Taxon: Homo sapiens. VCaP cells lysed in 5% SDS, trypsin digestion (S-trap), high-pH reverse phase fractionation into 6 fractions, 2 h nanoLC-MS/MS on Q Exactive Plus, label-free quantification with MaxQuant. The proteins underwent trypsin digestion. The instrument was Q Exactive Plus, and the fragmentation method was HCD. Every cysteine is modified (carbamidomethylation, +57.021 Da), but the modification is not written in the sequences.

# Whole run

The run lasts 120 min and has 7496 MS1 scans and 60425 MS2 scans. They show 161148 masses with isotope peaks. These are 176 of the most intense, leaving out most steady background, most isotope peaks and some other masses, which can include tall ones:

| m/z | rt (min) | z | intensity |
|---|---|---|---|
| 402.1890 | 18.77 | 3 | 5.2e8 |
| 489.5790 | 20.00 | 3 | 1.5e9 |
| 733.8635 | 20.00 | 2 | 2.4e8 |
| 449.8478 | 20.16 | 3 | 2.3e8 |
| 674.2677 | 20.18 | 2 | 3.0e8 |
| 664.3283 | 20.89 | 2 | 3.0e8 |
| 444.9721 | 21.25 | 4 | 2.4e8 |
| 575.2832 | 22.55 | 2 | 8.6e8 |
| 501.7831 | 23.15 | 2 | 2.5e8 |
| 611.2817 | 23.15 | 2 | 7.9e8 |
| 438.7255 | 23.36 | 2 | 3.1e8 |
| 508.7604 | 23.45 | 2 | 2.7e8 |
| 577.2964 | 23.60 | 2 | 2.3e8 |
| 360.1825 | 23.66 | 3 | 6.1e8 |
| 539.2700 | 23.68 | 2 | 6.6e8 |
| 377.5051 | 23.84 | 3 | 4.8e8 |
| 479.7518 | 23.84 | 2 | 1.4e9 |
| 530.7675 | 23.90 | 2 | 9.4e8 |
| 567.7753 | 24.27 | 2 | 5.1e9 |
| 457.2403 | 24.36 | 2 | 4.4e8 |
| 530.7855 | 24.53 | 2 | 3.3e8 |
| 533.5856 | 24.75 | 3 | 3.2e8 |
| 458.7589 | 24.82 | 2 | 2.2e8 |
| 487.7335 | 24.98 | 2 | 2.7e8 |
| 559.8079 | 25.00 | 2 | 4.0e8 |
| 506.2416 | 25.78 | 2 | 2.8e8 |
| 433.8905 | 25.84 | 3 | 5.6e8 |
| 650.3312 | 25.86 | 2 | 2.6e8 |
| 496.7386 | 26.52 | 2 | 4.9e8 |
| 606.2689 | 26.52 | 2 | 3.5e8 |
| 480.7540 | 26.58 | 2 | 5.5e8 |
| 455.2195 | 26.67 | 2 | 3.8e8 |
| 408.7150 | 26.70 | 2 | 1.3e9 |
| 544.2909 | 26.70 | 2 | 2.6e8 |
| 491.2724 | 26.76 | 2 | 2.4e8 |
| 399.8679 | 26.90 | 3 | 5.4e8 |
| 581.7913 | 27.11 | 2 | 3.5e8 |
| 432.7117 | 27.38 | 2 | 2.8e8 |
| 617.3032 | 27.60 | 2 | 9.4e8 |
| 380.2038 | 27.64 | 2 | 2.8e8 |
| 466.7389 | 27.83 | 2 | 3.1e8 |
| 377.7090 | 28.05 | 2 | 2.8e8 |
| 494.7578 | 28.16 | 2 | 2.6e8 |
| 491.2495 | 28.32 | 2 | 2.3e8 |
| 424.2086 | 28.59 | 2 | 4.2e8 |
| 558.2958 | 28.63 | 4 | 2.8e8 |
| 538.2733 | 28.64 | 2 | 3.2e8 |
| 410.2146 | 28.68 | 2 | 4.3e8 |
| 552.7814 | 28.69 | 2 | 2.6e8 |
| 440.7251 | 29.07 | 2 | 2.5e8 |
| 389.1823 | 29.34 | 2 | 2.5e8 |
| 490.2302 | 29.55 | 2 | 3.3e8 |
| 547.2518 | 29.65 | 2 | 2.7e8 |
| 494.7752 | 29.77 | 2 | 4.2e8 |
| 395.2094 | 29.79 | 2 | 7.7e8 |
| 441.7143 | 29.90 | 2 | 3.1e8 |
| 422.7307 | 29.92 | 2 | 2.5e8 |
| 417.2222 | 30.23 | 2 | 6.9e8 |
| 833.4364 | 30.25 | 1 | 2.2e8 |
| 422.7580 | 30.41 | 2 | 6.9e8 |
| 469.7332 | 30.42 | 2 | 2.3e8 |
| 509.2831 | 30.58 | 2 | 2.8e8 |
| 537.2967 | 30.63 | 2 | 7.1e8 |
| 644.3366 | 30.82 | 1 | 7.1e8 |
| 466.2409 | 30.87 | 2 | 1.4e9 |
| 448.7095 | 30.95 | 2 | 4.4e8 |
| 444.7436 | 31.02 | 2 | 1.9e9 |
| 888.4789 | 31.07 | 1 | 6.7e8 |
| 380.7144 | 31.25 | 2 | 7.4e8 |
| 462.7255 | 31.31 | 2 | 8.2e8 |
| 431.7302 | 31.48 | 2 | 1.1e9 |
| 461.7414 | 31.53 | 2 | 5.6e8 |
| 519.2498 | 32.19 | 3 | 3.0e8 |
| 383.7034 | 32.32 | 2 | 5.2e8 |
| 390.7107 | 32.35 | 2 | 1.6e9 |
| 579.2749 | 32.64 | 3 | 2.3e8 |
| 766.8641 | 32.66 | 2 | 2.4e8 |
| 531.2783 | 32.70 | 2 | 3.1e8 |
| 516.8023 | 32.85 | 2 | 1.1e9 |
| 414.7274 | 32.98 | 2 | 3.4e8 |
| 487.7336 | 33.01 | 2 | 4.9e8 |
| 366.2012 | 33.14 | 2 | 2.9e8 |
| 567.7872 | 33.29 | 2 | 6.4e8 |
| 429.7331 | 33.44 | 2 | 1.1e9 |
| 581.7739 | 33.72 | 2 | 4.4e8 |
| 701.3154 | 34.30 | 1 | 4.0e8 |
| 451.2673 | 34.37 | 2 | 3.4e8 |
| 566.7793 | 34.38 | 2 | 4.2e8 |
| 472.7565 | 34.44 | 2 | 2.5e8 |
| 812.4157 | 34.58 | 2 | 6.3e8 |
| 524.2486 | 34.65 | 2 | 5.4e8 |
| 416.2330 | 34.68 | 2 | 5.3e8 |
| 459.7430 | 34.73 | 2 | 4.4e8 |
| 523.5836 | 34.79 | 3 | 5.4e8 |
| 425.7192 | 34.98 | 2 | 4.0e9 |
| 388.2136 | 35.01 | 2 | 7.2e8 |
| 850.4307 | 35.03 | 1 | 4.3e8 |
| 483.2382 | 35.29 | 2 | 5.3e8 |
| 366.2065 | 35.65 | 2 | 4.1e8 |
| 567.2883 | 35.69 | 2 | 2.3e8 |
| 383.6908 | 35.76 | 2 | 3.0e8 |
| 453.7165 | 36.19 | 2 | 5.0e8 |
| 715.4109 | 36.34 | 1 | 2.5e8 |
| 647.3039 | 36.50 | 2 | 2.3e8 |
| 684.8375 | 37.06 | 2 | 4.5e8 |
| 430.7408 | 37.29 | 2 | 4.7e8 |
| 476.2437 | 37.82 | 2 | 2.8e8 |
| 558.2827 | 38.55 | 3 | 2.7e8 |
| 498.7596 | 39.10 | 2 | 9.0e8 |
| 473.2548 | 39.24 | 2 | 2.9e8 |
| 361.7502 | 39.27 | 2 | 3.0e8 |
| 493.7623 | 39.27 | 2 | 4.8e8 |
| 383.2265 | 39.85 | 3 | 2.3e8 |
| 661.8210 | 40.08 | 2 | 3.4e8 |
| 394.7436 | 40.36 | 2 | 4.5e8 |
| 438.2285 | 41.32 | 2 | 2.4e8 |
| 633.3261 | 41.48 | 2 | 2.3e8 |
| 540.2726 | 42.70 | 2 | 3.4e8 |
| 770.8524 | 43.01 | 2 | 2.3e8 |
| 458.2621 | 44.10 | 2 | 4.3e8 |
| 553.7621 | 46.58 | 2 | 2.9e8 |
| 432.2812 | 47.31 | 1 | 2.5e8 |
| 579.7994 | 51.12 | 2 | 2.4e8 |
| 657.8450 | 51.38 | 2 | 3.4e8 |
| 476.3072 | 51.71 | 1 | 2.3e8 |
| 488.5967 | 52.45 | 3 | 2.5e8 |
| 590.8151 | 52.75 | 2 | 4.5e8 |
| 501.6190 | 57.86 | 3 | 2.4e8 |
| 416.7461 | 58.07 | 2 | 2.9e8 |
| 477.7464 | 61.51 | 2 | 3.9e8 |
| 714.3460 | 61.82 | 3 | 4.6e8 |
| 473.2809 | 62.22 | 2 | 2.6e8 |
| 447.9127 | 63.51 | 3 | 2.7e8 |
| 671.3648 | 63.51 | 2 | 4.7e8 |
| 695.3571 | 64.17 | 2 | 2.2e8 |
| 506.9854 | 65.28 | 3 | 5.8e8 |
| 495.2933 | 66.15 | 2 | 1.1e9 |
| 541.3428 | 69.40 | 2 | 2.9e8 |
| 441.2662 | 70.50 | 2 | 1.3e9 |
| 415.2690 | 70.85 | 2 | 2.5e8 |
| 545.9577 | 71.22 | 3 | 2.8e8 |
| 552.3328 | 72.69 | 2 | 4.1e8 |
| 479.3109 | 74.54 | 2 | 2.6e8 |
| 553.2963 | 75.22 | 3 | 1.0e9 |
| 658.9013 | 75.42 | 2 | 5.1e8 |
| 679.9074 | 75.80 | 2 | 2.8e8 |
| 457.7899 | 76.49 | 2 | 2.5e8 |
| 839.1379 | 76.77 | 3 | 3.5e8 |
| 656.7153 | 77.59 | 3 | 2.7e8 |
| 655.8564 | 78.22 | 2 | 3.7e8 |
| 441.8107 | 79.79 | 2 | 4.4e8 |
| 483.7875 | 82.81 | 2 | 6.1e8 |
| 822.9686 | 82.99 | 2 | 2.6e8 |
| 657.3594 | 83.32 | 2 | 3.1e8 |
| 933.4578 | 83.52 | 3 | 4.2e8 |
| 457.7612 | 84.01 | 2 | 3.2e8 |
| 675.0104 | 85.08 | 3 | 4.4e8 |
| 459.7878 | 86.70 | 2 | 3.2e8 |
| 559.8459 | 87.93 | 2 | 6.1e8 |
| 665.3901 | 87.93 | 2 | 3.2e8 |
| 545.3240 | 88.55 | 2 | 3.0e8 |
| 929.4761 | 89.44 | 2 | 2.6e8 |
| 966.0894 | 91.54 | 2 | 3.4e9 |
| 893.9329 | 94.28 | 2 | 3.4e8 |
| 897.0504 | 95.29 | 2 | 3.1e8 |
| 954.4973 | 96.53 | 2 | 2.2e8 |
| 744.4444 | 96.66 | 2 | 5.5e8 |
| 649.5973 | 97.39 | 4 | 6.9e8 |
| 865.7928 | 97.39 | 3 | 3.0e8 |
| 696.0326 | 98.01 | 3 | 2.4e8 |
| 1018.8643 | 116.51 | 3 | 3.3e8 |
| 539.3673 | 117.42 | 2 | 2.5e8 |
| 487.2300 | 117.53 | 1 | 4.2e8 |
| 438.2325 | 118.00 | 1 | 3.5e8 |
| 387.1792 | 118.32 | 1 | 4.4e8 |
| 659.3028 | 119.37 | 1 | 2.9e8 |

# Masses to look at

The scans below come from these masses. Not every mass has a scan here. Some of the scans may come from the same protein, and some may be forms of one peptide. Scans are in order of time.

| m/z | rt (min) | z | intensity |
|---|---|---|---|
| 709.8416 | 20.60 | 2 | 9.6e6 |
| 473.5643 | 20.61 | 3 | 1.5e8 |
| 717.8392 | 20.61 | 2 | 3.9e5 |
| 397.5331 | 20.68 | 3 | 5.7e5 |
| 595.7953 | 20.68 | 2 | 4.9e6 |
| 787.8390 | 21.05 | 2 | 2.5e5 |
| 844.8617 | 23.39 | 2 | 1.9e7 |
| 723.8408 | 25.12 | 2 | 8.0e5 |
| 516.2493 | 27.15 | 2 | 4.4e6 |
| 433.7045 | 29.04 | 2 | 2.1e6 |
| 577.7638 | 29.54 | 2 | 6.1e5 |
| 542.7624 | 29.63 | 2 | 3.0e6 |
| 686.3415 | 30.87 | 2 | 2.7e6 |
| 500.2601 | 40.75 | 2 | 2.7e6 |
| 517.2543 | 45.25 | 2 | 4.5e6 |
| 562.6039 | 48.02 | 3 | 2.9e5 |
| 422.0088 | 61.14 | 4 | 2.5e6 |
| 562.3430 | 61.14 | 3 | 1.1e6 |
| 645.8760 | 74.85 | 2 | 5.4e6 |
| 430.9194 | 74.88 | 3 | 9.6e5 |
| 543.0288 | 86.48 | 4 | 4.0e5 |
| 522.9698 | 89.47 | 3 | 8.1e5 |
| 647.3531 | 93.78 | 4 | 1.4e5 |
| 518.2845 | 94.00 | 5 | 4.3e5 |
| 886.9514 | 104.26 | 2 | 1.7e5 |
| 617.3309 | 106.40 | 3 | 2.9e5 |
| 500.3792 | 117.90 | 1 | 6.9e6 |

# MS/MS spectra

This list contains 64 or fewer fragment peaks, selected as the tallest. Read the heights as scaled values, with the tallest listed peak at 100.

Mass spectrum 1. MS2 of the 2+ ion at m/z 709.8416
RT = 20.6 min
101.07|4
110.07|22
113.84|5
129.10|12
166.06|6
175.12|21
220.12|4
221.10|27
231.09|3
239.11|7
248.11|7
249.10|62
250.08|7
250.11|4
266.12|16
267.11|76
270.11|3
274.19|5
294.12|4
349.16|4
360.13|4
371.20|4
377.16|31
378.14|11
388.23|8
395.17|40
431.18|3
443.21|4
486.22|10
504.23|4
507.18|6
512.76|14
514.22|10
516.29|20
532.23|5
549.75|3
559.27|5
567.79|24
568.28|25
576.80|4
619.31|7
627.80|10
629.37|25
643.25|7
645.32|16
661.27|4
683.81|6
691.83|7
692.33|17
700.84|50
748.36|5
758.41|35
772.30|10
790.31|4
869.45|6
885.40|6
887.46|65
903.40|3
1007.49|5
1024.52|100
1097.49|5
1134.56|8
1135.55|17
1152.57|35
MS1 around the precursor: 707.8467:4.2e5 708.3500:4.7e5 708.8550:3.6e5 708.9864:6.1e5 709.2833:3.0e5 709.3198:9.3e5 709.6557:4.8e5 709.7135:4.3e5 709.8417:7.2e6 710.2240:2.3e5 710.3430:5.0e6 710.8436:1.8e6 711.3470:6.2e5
Peptide call: EHQHEEIQNVR (99%)
Marked peaks:
1024.52 → y8
267.11 → b2
887.46 → y7
249.10 → b2-H2O
700.84 → p-H2O++
395.17 → b3
1152.57 → y9
758.41 → y6
377.16 → b3-H2O
568.28 → y9-NH3++
629.37 → y5
567.79 → y9-H2O++
110.07 → immonium H
175.12 → y1
516.29 → y4
1135.55 → y9-NH3
266.12 → internal HQ
645.32 → y10++
512.76 → y8++
378.14 → b3-NH3
514.22 → b4-H2O
772.30 → b6-H2O
1134.56 → y9-H2O
388.23 → y3
643.25 → b5-H2O
239.11 → a2
869.45 → y7-H2O
274.19 → y2
532.23 → b4
1007.49 → y8-NH3
661.27 → b5
504.23 → a4
101.07 → immonium Q
790.31 → b6
371.20 → y3-NH3
576.80 → y9++

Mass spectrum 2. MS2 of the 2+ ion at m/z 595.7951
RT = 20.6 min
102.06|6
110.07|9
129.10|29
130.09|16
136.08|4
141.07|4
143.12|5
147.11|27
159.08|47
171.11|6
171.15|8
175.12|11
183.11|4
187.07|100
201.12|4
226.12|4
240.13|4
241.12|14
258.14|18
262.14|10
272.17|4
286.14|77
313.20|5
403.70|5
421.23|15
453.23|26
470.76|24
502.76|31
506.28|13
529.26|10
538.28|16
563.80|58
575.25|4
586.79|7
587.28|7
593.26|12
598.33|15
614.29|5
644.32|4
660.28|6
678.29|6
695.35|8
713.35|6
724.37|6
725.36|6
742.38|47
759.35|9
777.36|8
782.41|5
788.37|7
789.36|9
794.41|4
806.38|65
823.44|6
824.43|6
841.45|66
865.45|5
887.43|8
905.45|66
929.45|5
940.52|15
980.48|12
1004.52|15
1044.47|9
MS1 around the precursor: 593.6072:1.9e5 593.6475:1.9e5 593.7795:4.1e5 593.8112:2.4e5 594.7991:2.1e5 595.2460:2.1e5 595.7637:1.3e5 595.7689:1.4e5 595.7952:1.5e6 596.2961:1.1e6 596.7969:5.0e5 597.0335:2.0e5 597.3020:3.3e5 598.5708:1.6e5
Peptide call: DAVVGRPSM[+15.9949]DK (99%)
Marked peaks:
187.07 → b2
286.14 → b3
841.45 → y8-CH4SO
905.45 → y8
806.38 → y7
563.80 → p-CH4SO++
742.38 → y7-CH4SO
159.08 → a2
502.76 → y9++
129.10 → y1-H2O
147.11 → y1
453.23 → y8++
470.76 → y9-CH4SO++
258.14 → a3
538.28 → y10++
130.09 → y1-NH3
598.33 → b6
421.23 → y8-CH4SO++
940.52 → y9-CH4SO
1004.52 → y9
506.28 → y10-CH4SO++
593.26 → y5
980.48 → b10-CH4SO
262.14 → y2
529.26 → y5-CH4SO
789.36 → y7-NH3
1044.47 → b10
887.43 → y8-H2O
788.37 → y7-H2O
587.28 → p-NH3++
586.79 → p-H2O++
171.11 → internal AV
865.45 → b9-CH4SO
143.12 → internal AV-CO
782.41 → b8
929.45 → b9
313.20 → internal VGR
403.70 → y7++
575.25 → y5-H2O

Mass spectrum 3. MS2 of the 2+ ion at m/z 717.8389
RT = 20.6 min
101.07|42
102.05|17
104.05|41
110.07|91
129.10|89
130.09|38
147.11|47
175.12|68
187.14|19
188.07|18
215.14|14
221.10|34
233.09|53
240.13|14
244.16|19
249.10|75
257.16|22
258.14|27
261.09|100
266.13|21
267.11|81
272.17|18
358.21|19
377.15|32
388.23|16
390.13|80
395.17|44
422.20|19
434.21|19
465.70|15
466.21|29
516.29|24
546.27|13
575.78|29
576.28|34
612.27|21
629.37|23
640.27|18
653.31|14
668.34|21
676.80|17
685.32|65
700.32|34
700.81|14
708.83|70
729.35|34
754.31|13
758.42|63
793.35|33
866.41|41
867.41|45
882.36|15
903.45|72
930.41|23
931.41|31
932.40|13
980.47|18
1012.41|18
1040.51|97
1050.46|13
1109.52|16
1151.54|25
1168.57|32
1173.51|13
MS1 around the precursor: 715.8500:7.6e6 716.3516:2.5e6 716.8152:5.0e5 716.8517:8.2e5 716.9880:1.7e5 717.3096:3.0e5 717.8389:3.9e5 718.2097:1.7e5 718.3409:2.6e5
Peptide call: not identified

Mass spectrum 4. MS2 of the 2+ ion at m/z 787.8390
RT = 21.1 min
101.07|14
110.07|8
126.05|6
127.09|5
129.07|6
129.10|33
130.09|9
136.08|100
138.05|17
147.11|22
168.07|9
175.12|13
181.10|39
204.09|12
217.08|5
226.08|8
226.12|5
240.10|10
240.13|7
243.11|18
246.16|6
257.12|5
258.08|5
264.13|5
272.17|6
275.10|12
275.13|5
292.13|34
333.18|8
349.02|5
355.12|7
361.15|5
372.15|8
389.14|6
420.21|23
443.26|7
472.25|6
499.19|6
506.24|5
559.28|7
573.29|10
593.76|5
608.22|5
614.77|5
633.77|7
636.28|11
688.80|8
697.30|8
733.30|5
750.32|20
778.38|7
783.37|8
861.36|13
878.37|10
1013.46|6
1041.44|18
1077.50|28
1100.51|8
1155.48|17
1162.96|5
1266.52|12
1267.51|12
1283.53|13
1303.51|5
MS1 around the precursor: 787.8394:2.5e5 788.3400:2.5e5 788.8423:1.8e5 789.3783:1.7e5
Peptide call: YQQNYQNSESGEK (99%)
Marked peaks:
136.08 → immonium Y
292.13 → b2
129.10 → y1-H2O
420.21 → y4
147.11 → y1
750.32 → y7
1041.44 → y9
243.11 → internal QN
1155.48 → b9
101.07 → immonium Q
1283.53 → y11
861.36 → y8-NH3
1266.52 → y11-NH3
275.10 → b2-NH3
636.28 → y6
878.37 → y8
130.09 → y1-NH3
697.30 → b5
333.18 → y3
633.77 → y11-NH3++
733.30 → y7-NH3
217.08 → internal SE
257.12 → internal QQ
264.13 → a2

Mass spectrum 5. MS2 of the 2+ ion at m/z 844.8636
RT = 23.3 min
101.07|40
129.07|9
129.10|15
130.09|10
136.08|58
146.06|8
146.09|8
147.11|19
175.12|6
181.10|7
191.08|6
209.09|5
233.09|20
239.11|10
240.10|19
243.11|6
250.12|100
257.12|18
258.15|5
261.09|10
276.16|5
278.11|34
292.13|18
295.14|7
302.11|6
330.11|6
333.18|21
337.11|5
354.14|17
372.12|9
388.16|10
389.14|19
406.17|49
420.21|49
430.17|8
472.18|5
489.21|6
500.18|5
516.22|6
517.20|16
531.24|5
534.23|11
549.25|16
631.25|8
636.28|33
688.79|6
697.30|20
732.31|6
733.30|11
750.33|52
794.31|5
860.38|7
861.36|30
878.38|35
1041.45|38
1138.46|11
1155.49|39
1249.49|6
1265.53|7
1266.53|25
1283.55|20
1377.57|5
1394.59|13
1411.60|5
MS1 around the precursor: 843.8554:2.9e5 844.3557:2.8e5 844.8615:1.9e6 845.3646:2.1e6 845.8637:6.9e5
Compared with scan 4, the neutral mass is about 114.05 Da heavier. Shared peaks include scan 4's y1, y3, y4, y6, y7, y8, y9 and y11. Moved by the same mass: scan 4's b2 to 406.17 (b3 here).
Peptide call: NYQQNYQNSESGEK (99%)
Marked peaks:
250.12 → a2
136.08 → immonium Y
750.33 → y7
420.21 → y4
406.17 → b3
101.07 → immonium Q
1155.49 → y10
1041.45 → y9
878.38 → y8
278.11 → b2
636.28 → y6
861.36 → y8-NH3
1266.53 → y11-NH3
333.18 → y3
1283.55 → y11
697.30 → y12-H2O++
389.14 → b3-NH3
147.11 → y1
257.12 → internal QQ
292.13 → internal YQ
517.20 → b4-NH3
549.25 → y5
129.10 → y1-H2O
1394.59 → y12-NH3
733.30 → y7-NH3
1138.46 → y10-NH3
534.23 → b4
388.16 → b3-H2O
261.09 → b2-NH3
130.09 → y1-NH3
631.25 → b5-NH3
860.38 → y8-H2O
1265.53 → y11-H2O
243.11 → internal QN
732.31 → y7-H2O
516.22 → b4-H2O
1411.60 → y12
531.24 → y5-H2O
794.31 → b6-NH3
258.15 → y2-H2O
276.16 → y2

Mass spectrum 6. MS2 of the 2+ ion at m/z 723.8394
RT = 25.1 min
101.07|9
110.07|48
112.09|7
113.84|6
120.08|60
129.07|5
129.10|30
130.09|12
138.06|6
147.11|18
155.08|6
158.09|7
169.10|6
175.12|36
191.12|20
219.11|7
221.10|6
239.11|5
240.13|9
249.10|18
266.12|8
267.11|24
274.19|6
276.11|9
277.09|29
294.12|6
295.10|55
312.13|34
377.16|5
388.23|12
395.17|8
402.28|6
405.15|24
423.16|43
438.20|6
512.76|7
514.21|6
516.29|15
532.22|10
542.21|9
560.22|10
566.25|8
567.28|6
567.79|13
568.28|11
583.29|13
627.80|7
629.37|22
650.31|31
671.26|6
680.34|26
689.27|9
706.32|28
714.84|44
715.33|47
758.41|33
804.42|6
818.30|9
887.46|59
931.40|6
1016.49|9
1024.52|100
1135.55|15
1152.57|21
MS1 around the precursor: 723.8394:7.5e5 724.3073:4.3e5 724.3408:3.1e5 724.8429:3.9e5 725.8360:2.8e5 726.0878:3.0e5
Against scan 1, the neutral mass is about 28.00 Da heavier. Recurring here: scan 1's y3, y4, y5, y6, y7, y8, y8++ and y9. Shifted by that mass: scan 1's b2 to 295.10, b3 to 423.16, b4 to 560.22, b5 to 689.27, b6 to 818.30.
Peptide call: [+27.9949]-EHQHEEIQNVR (85%)
Marked peaks:
1024.52 → y8
887.46 → y7
295.10 → b2
110.07 → immonium H
715.33 → p-H2O++ iso1
714.84 → p-H2O++
423.16 → b3
175.12 → y1
758.41 → y6
277.09 → b2-H2O
405.15 → b3-H2O
267.11 → a2
629.37 → y5
1152.57 → y9
1135.55 → y9-NH3
516.29 → y4
567.79 → y9-H2O++
388.23 → y3
568.28 → y9-NH3++
560.22 → b4
532.22 → a4
101.07 → immonium Q
689.27 → b5
818.30 → b6
542.21 → b4-H2O
395.17 → a3
266.12 → internal HQ
158.09 → y1-NH3
512.76 → y8++
112.09 → immonium R-NH3
274.19 → y2
671.26 → b5-H2O
931.40 → b7

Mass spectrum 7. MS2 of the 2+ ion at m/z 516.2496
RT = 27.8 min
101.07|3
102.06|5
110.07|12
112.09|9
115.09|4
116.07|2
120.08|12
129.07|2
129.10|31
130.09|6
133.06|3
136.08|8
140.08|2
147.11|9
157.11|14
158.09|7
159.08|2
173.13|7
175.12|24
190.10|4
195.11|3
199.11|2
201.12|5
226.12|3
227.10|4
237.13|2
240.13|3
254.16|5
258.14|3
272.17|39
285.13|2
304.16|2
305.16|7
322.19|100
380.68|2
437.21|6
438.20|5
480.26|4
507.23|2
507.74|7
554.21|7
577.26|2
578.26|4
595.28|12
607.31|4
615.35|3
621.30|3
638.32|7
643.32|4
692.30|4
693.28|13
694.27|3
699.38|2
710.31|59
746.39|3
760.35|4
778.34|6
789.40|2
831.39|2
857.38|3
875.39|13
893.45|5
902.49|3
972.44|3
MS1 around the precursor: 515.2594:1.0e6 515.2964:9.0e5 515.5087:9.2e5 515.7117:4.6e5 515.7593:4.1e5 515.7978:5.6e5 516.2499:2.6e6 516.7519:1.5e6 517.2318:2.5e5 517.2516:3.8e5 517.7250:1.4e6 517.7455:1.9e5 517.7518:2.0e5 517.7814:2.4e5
Peptide call: RPPEDDFR (99%)
Marked peaks:
322.19 → y2
710.31 → b6
175.12 → y1
157.11 → y1-H2O
875.39 → y7
693.28 → b6-NH3
120.08 → immonium F
595.28 → b5
112.09 → immonium R-NH3
305.16 → y2-NH3
158.09 → y1-NH3
554.21 → internal PPEDD
507.74 → p-NH3++
437.21 → y3
778.34 → y6
254.16 → b2
438.20 → y7++
102.06 → immonium E
578.26 → b5-NH3
227.10 → internal PE
692.30 → b6-H2O
480.26 → b4
857.38 → b7
195.11 → internal PP
237.13 → b2-NH3
199.11 → internal PE-CO

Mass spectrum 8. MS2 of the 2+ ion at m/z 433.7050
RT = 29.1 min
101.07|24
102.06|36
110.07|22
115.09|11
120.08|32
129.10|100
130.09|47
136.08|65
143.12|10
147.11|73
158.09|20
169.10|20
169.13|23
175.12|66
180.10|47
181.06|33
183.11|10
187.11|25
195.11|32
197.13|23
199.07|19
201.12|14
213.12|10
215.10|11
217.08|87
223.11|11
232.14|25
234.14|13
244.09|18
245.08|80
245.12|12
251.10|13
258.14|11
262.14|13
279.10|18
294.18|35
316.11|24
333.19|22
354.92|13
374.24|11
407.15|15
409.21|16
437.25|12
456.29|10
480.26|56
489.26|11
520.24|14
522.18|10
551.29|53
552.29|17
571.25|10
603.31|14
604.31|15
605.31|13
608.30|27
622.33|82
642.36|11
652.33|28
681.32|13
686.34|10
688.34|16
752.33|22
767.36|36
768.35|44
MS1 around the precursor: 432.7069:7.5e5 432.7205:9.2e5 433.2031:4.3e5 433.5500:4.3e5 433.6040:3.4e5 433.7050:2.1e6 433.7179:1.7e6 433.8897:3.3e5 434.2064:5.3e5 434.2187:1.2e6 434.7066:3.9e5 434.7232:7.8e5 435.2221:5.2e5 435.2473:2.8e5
Peptide call: DEAAFASR (95%)
Marked peaks:
217.08 → a2
622.33 → y6
245.08 → b2
175.12 → y1
480.26 → y4
551.29 → y5
102.06 → immonium E
120.08 → immonium F
316.11 → b3
333.19 → y3
158.09 → y1-NH3
604.31 → y6-H2O
605.31 → y6-NH3
245.12 → y2-NH3
Probable second peptide in the scan: VDYDQVK (2+, m/z 433.72): y1 147.11, b2 215.10, y3 374.24, y4 489.26, y5 652.33, y6 767.36

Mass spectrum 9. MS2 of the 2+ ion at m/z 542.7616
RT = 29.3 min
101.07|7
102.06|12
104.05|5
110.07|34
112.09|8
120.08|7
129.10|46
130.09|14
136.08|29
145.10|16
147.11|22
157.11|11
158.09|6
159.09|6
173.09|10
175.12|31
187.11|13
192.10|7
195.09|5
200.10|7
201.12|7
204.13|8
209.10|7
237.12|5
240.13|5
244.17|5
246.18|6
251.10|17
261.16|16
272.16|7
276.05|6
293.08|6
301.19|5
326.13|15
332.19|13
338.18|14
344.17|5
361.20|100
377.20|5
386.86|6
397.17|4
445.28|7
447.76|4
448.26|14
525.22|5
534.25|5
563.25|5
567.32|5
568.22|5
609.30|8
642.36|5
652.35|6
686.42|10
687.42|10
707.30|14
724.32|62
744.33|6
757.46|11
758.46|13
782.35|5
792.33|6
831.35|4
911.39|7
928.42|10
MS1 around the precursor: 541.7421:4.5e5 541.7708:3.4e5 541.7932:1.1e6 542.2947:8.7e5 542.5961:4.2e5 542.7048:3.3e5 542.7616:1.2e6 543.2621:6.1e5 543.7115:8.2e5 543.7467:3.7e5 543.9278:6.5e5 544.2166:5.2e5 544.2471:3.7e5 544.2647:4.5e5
Peptide call: RPPEEDWR (99%)
Marked peaks:
361.20 → y2
724.32 → b6
175.12 → y1
707.30 → b6-NH3
102.06 → immonium E
157.11 → y1-H2O
928.42 → y7
112.09 → immonium R-NH3
609.30 → b5
911.39 → y7-NH3
159.09 → immonium W
158.09 → y1-NH3
344.17 → y2-NH3
534.25 → p-NH3++
568.22 → internal PPEED
Probable second peptide in the scan: MGHAGAIIAGGK (2+, m/z 541.79): y1 147.11, y2 204.13, y3 261.16, b3 326.13, y4 332.19, b4 397.17, y5 445.28, y8 686.42, y9 757.46

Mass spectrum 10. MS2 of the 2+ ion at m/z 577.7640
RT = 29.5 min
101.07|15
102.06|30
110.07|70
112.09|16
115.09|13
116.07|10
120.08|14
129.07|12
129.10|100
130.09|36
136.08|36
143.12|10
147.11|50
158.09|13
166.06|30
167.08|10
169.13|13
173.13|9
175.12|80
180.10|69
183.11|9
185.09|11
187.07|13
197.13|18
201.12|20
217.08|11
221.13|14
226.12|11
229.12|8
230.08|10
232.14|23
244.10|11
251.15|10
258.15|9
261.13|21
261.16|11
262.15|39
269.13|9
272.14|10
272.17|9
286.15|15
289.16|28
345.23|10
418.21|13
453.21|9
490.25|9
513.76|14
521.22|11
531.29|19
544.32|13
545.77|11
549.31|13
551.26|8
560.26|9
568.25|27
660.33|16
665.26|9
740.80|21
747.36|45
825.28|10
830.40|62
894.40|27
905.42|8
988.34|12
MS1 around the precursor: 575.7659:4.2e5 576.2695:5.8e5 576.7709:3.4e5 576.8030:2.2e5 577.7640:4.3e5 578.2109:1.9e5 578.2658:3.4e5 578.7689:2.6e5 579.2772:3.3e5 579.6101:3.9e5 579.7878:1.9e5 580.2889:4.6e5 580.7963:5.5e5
Peptide call: LM[+15.9949]M[+15.9949]SELENR (99%)
Marked peaks:
175.12 → y1
830.40 → y7-CH4SO
747.36 → y6
102.06 → immonium E
289.16 → y2
894.40 → y7
261.13 → b2
531.29 → y4
197.13 → b2-CH4SO
660.33 → y5
112.09 → immonium R-NH3
158.09 → y1-NH3
418.21 → y3
521.22 → y8++
545.77 → p-CH4SO++
272.14 → y2-NH3

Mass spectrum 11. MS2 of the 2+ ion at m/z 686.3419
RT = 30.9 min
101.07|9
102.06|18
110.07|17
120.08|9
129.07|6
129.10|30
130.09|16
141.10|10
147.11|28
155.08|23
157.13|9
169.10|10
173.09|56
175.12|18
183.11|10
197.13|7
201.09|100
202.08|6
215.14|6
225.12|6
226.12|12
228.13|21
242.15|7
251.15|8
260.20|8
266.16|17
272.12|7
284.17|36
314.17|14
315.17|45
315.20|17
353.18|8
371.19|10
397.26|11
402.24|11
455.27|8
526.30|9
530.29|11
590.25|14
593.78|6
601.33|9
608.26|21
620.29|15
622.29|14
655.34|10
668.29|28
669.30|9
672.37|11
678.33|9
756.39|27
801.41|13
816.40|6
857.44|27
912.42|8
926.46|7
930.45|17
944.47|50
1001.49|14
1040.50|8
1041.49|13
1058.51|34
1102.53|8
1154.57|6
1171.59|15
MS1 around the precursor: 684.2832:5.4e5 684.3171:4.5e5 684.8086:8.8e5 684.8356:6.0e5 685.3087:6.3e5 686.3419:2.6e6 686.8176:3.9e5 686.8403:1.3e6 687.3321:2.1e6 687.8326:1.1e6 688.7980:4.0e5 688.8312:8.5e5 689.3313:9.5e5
Peptide call: AELNSTTEELHK (99%)
Marked peaks:
201.09 → b2
173.09 → a2
944.47 → y8
315.17 → internal LNS
284.17 → y2
1058.51 → y9
129.10 → y1-H2O
147.11 → y1
756.39 → y6
857.44 → y7
228.13 → internal LN
102.06 → immonium E
266.16 → y2-H2O
110.07 → immonium H
130.09 → y1-NH3
1171.59 → y10
314.17 → b3
1041.49 → y9-NH3
397.26 → y3
655.34 → y5
526.30 → y4
1040.50 → y9-H2O
251.15 → internal LH
926.46 → y8-H2O
202.08 → internal NS
1154.57 → y10-NH3
Probable second peptide in the scan: GDVTAEEAAGASPAK (2+, m/z 687.33): b3 272.12, y3 315.20, y4 402.24, y6 530.29, y7 601.33, y9 801.41, y10 930.45, y11 1001.49, y12 1102.53

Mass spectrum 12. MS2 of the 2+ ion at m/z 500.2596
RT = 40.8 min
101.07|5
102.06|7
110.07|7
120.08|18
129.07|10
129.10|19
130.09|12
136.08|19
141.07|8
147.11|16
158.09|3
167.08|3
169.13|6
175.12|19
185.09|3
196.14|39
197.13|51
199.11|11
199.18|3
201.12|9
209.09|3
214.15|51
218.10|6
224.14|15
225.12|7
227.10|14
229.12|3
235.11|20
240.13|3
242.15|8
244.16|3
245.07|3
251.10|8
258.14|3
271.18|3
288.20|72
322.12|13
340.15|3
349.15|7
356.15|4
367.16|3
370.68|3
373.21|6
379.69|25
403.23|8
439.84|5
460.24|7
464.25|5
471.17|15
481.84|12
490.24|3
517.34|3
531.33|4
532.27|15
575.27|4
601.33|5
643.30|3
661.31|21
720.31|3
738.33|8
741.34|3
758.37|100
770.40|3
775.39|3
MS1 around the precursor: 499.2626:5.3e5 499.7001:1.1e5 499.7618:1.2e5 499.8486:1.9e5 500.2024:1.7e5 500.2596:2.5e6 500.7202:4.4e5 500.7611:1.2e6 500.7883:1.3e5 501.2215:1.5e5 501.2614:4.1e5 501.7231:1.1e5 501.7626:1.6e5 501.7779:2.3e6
Peptide call: QLPEEDLR (99%)
Marked peaks:
758.37 → y6
288.20 → y2
214.15 → a2
379.69 → y6++
661.31 → y5
175.12 → y1
471.17 → internal PEED
532.27 → y4
224.14 → b2-H2O
227.10 → internal PE
199.11 → internal PE-CO
201.12 → internal DL-CO
403.23 → y3
242.15 → b2
225.12 → b2-NH3
102.06 → immonium E
101.07 → a1
356.15 → internal PEE
158.09 → y1-NH3
643.30 → y5-H2O
741.34 → y6-NH3
229.12 → internal DL
245.07 → internal ED
370.68 → y6-H2O++
271.18 → y2-NH3
209.09 → internal PE-H2O

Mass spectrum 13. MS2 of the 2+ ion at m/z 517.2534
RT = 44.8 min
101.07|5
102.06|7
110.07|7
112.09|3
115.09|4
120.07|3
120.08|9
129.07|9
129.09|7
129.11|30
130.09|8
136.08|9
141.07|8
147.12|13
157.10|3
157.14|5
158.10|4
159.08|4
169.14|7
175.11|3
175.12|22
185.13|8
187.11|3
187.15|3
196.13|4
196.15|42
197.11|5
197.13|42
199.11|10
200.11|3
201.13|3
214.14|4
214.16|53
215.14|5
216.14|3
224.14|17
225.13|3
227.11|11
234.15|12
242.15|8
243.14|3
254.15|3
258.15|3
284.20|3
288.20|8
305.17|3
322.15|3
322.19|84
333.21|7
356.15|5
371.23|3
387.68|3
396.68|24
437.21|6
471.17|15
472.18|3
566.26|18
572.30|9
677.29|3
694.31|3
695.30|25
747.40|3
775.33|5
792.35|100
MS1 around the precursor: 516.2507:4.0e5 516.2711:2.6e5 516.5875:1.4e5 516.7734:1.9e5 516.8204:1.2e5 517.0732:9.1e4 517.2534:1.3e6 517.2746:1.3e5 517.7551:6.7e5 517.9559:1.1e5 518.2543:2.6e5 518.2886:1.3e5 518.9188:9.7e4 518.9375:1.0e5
Peptide call: QLPEEDFR (99%)
Marked peaks:
792.35 → y6
322.19 → y2
695.30 → y5
396.68 → y6++
566.26 → y4
471.17 → internal PEED
437.21 → y3
356.15 → internal PEE
775.33 → y6-NH3
677.29 → y5-H2O
387.68 → y6-H2O++
694.31 → b6-H2O

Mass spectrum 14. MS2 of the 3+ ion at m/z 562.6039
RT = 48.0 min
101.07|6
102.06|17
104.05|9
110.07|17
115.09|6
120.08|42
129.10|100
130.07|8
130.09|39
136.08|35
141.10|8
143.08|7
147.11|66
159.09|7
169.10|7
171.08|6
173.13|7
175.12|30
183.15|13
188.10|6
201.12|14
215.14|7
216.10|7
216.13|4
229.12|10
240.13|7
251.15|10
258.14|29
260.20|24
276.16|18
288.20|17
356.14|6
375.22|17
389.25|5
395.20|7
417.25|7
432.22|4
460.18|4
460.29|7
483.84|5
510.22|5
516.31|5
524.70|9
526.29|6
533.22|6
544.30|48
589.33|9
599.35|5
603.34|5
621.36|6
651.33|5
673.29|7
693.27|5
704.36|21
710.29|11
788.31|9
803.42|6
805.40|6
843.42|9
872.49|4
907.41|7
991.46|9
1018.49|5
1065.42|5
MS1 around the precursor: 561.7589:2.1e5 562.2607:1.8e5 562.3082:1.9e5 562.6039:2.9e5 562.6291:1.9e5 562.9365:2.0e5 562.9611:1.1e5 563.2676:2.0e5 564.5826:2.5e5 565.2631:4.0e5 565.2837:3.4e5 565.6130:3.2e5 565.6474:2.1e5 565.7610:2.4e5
Peptide call: KVEEAEPEEFVVEK, carrying an aluminium ion in place of three protons (+23.958 Da) at an undetermined site (40%)
Marked peaks:
129.10 → y1-H2O
147.11 → y1
120.08 → immonium F
130.09 → y1-NH3
258.14 → y2-H2O
276.16 → y2
375.22 → y3
102.06 → immonium E
710.29 → b6
524.70 → b9-NH3++
130.07 → y2-NH3++
533.22 → b9++
621.36 → y5
356.14 → internal EPE
603.34 → y5-H2O
693.27 → b6-NH3
460.18 → b8-NH3++

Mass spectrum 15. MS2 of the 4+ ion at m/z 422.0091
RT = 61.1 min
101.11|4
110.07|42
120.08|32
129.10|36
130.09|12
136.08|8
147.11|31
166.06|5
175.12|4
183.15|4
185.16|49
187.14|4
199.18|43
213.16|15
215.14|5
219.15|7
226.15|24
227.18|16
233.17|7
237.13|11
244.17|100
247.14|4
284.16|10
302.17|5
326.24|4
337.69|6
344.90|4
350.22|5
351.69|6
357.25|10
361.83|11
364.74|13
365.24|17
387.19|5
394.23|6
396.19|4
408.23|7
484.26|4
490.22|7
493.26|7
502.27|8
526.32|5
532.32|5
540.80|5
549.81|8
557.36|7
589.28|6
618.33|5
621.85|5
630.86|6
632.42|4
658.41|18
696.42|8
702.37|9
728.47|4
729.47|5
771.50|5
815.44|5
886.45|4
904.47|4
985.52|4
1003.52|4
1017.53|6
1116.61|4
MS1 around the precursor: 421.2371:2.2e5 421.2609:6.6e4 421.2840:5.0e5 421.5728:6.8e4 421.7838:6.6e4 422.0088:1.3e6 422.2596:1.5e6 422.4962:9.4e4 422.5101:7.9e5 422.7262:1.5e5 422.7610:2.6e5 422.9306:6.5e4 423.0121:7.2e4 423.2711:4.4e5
Peptide call: VLIVHTNHLTSLLPK (99%)
Marked peaks:
244.17 → y2
185.16 → a2
199.18 → internal LI-CO
110.07 → immonium H
129.10 → y1-H2O
147.11 → y1
226.15 → y2-H2O
658.41 → y6
227.18 → internal LI
213.16 → b2
130.09 → y1-NH3
237.13 → internal VH
357.25 → y3
284.16 → internal LTS-H2O
490.22 → internal HTNH
557.36 → y5
630.86 → y11++
621.85 → y11-H2O++
350.22 → internal IVH
215.14 → internal LT
302.17 → internal LTS
771.50 → y7
187.14 → internal LT-CO
101.11 → immonium K
326.24 → b3

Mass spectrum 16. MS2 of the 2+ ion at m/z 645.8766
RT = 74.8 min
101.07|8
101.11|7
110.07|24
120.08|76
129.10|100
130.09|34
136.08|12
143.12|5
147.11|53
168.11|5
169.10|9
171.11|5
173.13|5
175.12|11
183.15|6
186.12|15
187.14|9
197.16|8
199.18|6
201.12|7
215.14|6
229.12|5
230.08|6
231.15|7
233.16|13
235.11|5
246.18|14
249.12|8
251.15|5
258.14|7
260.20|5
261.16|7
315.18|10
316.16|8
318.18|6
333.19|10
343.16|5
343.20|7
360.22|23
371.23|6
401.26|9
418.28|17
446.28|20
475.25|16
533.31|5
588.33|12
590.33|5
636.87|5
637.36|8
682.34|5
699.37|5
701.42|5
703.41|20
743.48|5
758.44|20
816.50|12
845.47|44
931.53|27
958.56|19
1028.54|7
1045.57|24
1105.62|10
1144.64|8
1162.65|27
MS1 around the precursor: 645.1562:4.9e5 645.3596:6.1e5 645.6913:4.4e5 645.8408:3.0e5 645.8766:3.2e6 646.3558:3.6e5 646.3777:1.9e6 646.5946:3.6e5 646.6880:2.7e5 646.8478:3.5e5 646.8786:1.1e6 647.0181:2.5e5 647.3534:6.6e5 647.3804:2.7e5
Peptide call: KGFLSGLLDNVK (99%)
Marked peaks:
129.10 → y1-H2O
120.08 → immonium F
147.11 → y1
845.47 → y8
130.09 → y1-NH3
1162.65 → y11
931.53 → b9
1045.57 → b10
360.22 → y3
446.28 → b4
758.44 → y7
703.41 → b7
958.56 → y9
418.28 → a4
475.25 → y4
186.12 → b2
246.18 → y2
233.16 → internal FL-CO
588.33 → y5
816.50 → b8
333.19 → b3
1105.62 → y10
315.18 → b3-H2O
169.10 → b2-NH3
316.16 → b3-NH3
1144.64 → b11
637.36 → p-NH3++
343.20 → y3-NH3
201.12 → internal LS
101.11 → a1
258.14 → internal LSG
1028.54 → b10-NH3
261.16 → internal FL
318.18 → internal GFL
230.08 → internal DN
371.23 → internal LSGL
533.31 → b5
168.11 → b2-H2O
636.87 → p-H2O++
229.12 → internal LD
173.13 → internal LS-CO
701.42 → y6
590.33 → b6
143.12 → internal GL-CO
171.11 → internal GL

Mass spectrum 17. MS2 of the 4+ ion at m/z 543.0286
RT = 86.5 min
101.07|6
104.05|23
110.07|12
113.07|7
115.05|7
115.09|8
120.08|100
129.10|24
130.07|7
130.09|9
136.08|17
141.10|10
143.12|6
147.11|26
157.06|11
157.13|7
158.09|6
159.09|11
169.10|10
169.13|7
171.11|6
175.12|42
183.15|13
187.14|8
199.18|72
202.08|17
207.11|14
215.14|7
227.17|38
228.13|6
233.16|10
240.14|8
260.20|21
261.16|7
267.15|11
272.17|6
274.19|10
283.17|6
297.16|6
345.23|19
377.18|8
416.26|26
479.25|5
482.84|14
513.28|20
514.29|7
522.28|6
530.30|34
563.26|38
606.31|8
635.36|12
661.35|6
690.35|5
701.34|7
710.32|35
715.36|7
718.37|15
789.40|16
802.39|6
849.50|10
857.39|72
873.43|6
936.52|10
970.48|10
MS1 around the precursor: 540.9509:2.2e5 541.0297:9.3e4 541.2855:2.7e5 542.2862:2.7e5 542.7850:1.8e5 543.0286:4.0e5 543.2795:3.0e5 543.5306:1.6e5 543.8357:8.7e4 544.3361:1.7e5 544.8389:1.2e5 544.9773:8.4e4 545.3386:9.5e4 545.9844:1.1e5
Peptide call: SGSHTVAVMNVGAPAAGMNAAVR isolated at M+1 (90%)
Marked peaks:
175.12 → y1
530.30 → y5
416.26 → y4
104.05 → immonium M
513.28 → y5-NH3
345.23 → y3
789.40 → y8
718.37 → y7
110.07 → immonium H
274.19 → y2
240.14 → internal APA
715.36 → y15++
701.34 → y7-NH3
158.09 → y1-NH3
297.16 → internal GAPA
661.35 → y6
228.13 → internal VGA
479.25 → y10++
690.35 → b15++

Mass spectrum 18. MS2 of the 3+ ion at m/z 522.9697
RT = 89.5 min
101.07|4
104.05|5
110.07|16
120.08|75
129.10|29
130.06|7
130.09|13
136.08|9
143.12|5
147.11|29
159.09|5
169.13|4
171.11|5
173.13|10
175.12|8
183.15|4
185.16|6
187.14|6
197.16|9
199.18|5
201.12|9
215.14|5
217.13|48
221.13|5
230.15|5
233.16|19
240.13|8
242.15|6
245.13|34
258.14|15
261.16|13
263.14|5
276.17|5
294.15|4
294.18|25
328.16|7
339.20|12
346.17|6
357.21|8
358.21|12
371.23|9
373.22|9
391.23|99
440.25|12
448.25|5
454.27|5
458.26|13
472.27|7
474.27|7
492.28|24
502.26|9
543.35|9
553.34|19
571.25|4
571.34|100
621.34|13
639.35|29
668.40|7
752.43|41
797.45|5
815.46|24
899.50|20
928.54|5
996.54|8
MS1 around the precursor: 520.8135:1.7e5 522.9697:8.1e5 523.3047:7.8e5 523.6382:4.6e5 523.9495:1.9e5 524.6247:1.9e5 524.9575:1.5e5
Peptide call: KEVTLPFLFTPFK (99%)
Marked peaks:
571.34 → b5
391.23 → y3
120.08 → immonium F
217.13 → internal PF-CO
752.43 → y6
245.13 → internal PF
639.35 → y5
129.10 → y1-H2O
147.11 → y1
294.18 → y2
492.28 → y4
815.46 → b7
899.50 → y7
553.34 → b5-H2O
233.16 → internal FL-CO
258.14 → b2
621.34 → y5-H2O
261.16 → internal FL
130.09 → y1-NH3
458.26 → b4
358.21 → internal LPF
440.25 → b4-H2O
339.20 → b3-H2O
173.13 → internal VT-CO
373.22 → y3-H2O
543.35 → a5
201.12 → internal VT
357.21 → b3
996.54 → y8
240.13 → b2-H2O
474.27 → y4-H2O
328.16 → internal FTP-H2O
668.40 → b6
187.14 → internal TL-CO
346.17 → internal FTP
215.14 → internal TL
797.45 → b7-H2O
276.17 → y2-H2O
230.15 → a2
928.54 → b8

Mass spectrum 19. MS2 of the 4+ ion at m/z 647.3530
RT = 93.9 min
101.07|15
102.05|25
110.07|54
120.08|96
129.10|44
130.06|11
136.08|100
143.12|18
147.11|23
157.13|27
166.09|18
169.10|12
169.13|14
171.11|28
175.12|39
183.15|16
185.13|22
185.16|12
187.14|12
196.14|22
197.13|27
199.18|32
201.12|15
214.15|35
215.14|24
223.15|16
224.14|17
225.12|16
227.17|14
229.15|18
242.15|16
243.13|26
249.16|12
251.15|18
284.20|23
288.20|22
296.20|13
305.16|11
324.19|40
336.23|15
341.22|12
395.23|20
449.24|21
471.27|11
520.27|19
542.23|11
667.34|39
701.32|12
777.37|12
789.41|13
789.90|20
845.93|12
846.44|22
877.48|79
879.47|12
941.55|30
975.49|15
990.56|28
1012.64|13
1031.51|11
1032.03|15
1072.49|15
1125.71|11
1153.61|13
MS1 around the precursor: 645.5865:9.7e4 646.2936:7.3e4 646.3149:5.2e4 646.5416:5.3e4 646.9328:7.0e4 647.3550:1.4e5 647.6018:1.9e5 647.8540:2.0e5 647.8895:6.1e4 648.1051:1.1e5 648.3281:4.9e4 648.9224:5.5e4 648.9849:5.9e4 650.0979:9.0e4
Peptide call: QLVALLEELSAEHYLPIFAHHR (99%)
Marked peaks:
136.08 → immonium Y
120.08 → immonium F
877.48 → y7
110.07 → immonium H
324.19 → b3-NH3
667.34 → y5
175.12 → y1
214.15 → a2
199.18 → internal LL-CO
990.56 → y8
171.11 → internal VA
157.13 → internal AL-CO
243.13 → internal LE
102.05 → immonium E
215.14 → internal LE-CO
284.20 → internal LVA
846.44 → b15-H2O++
185.13 → internal AL
449.24 → y3
395.23 → b4-NH3
789.90 → b14-H2O++
520.27 → y4
143.12 → internal VA-CO
224.14 → b2-H2O
225.12 → y3++
242.15 → b2
201.12 → internal LS
101.07 → a1
227.17 → internal LL
789.41 → y13++
1153.61 → y9
879.47 → b8-NH3
341.22 → b3
845.93 → y14++
1031.51 → y17++

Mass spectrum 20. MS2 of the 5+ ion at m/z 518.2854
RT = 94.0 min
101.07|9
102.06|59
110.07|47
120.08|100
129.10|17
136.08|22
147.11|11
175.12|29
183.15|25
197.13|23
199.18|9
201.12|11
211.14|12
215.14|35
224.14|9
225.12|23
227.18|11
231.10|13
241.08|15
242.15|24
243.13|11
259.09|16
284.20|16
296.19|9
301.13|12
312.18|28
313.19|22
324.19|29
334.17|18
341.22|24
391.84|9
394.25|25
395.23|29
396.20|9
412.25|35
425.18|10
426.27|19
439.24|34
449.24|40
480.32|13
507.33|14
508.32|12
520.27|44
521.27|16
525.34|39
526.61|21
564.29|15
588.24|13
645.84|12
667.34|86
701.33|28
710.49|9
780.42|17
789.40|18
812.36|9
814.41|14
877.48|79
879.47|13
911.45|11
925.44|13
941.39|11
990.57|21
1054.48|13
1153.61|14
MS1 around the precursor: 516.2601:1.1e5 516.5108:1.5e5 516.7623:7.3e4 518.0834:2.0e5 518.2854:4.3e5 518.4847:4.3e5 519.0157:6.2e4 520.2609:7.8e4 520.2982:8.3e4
Peptide call: QLVALLEELSAEHYLPIFAHHR isolated at M+1 (99%)
Marked peaks:
120.08 → immonium F
667.34 → y5
877.48 → y7
102.06 → immonium E
110.07 → immonium H
520.27 → y4
449.24 → y3
525.34 → b5
412.25 → b4
215.14 → internal LE-CO
439.24 → y7++
395.23 → b4-NH3
324.19 → b3-NH3
175.12 → y1
312.18 → y2
183.15 → internal LP-CO
394.25 → b4-H2O
242.15 → b2
341.22 → b3
225.12 → y3++
136.08 → immonium Y
526.61 → y13+++
990.57 → y8
789.40 → y13++
334.17 → y5++
780.42 → y6
284.20 → internal LVA
259.09 → internal EE
564.29 → y14+++
241.08 → internal EE-H2O
507.33 → b5-H2O
231.10 → internal EE-CO
645.84 → y10++
301.13 → internal HY
508.32 → b5-NH3
211.14 → internal LP
227.18 → internal LL
201.12 → internal LS
243.13 → internal LE
425.18 → internal SAEH
224.14 → b2-H2O
101.07 → a1
199.18 → internal LL-CO

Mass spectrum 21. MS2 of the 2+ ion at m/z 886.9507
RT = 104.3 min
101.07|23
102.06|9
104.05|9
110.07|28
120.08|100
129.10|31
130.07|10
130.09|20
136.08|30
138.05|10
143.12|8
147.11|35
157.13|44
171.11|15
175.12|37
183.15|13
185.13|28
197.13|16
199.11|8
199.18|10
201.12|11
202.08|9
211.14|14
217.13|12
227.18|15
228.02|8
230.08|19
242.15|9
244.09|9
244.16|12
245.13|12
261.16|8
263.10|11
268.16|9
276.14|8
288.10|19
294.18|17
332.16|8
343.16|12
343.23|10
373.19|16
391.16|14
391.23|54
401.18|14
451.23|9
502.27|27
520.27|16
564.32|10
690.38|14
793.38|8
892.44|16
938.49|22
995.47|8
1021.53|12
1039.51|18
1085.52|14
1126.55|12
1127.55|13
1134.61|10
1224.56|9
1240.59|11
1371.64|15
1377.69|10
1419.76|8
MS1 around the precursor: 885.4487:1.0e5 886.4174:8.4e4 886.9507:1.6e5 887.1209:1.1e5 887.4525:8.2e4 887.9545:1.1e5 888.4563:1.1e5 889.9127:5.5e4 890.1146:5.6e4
Peptide call: AIFDQLM[+15.9949]TFGIEPFK (99%)
Marked peaks:
120.08 → immonium F
391.23 → y3
157.13 → a2
147.11 → y1
129.10 → y1-H2O
185.13 → b2
502.27 → y4-H2O
101.07 → immonium Q
938.49 → y8
130.09 → y1-NH3
294.18 → y2
520.27 → y4
690.38 → y6
391.16 → internal FDQ
1085.52 → y9
1134.61 → y10-CH4SO
104.05 → immonium M
102.06 → immonium E

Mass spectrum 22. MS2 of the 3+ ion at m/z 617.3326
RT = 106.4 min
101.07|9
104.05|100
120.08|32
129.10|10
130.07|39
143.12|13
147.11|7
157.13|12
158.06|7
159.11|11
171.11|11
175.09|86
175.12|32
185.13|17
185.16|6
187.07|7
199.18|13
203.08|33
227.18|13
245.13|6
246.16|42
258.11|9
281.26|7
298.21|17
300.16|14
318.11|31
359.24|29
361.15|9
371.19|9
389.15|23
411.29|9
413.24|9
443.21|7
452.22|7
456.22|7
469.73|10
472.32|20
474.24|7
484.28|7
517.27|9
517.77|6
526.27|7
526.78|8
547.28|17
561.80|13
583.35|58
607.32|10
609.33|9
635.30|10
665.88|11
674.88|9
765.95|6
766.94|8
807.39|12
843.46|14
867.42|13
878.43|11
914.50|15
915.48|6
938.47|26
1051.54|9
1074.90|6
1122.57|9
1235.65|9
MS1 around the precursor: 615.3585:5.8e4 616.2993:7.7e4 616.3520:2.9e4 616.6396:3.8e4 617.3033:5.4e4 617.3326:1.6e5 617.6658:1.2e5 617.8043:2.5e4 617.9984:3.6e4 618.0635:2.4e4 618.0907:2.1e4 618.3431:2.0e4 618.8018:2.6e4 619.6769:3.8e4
Peptide call: MADAIILAIAGGQELLAR + an aluminium ion in place of three protons (+23.958 Da) (site open) (90%)
Marked peaks:
104.05 → immonium M
175.09 → a2
246.16 → y2
203.08 → b2
175.12 → y1
318.11 → b3
359.24 → y3
938.47 → y9
389.15 → b4
472.32 → y4
298.21 → internal AII
185.13 → internal AI
300.16 → internal DAI
199.18 → internal II-CO
561.80 → y11++
227.18 → internal II
867.42 → y8
157.13 → internal AI-CO
665.88 → y13-H2O++
607.32 → y5-H2O
469.73 → y9++
609.33 → y12-H2O++
1235.65 → y12
1122.57 → y11
413.24 → internal DAII
517.27 → y10-H2O++
258.11 → internal ADA
361.15 → a4
411.29 → internal AIIL
101.07 → immonium Q
1051.54 → y10
674.88 → y13++
371.19 → internal ADAI
526.78 → y10++ iso1
766.94 → y15++
526.27 → y10++
187.07 → internal AD
517.77 → y10-NH3++

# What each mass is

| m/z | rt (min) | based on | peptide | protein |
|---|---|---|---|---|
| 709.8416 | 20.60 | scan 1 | EHQHEEIQNVR | ATL3 |
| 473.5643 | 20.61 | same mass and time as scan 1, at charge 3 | EHQHEEIQNVR | ATL3 |
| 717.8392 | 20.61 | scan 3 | unassigned | - |
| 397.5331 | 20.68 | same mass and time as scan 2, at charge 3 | DAVVGRPSM[+15.9949]DK | ATL3 |
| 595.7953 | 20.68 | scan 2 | DAVVGRPSM[+15.9949]DK | ATL3 |
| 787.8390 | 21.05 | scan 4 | YQQNYQNSESGEK | YBX1 |
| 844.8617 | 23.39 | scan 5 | NYQQNYQNSESGEK | YBX1 |
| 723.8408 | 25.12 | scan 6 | [+27.9949]-EHQHEEIQNVR | ATL3 |
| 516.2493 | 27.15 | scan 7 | RPPEDDFR | RBM12B |
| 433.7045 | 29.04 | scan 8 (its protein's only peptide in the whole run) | DEAAFASR | FHIP1A (rests on one peptide) |
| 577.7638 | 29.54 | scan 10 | LM[+15.9949]M[+15.9949]SELENR | AK4 |
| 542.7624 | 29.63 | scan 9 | RPPEEDWR | RBM12B |
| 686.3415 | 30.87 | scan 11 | AELNSTTEELHK | KIF20A |
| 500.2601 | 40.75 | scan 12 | QLPEEDLR | RBM12B |
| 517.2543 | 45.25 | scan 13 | QLPEEDFR | RBM12B |
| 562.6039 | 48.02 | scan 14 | KVEEAEPEEFVVEK and an aluminium ion in place of three protons (+23.958 Da), position not fixed by the fragments (only a guess) | CBX3, if the peptide is right |
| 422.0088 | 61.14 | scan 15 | VLIVHTNHLTSLLPK | LRSAM1 |
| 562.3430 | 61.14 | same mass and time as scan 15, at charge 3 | VLIVHTNHLTSLLPK | LRSAM1 |
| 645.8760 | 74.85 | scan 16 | KGFLSGLLDNVK | TIMM44 |
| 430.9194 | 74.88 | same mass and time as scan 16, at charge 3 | KGFLSGLLDNVK | TIMM44 |
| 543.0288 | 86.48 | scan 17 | SGSHTVAVMNVGAPAAGMNAAVR isolated at M+1 | PFKM |
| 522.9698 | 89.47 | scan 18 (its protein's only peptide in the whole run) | KEVTLPFLFTPFK | PIGN (rests on one peptide) |
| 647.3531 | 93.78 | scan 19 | QLVALLEELSAEHYLPIFAHHR | LRSAM1 |
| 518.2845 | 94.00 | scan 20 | QLVALLEELSAEHYLPIFAHHR isolated at M+1 | LRSAM1 |
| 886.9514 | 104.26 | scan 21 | AIFDQLM[+15.9949]TFGIEPFK | NCAPG |
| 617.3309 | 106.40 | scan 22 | MADAIILAIAGGQELLAR and an aluminium ion in place of three protons (+23.958 Da), position not fixed by the fragments | SEC31A |
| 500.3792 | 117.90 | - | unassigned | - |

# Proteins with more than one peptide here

- Scans 1, 2 and 6: 2 peptides of Atlastin-3 (ATL3, Q6DD88). These scans cover residues 240-250 and 528-538 of its 541 residues.
- Scans 4 and 5: 2 peptides of Y-box-binding protein 1 (YBX1, P67809). These scans cover residues 157-170 of its 324 residues.
- Scans 7, 9, 12 and 13: 4 peptides of RNA-binding protein 12B (RBM12B, Q8IXT5). These scans cover residues 605-612, 645-652, 669-676 and 845-852 of its 1001 residues.
- Scans 15, 19 and 20: 2 peptides of E3 ubiquitin-protein ligase LRSAM1 (LRSAM1, Q6UWE0). These scans cover residues 59-73 and 573-594 of its 723 residues.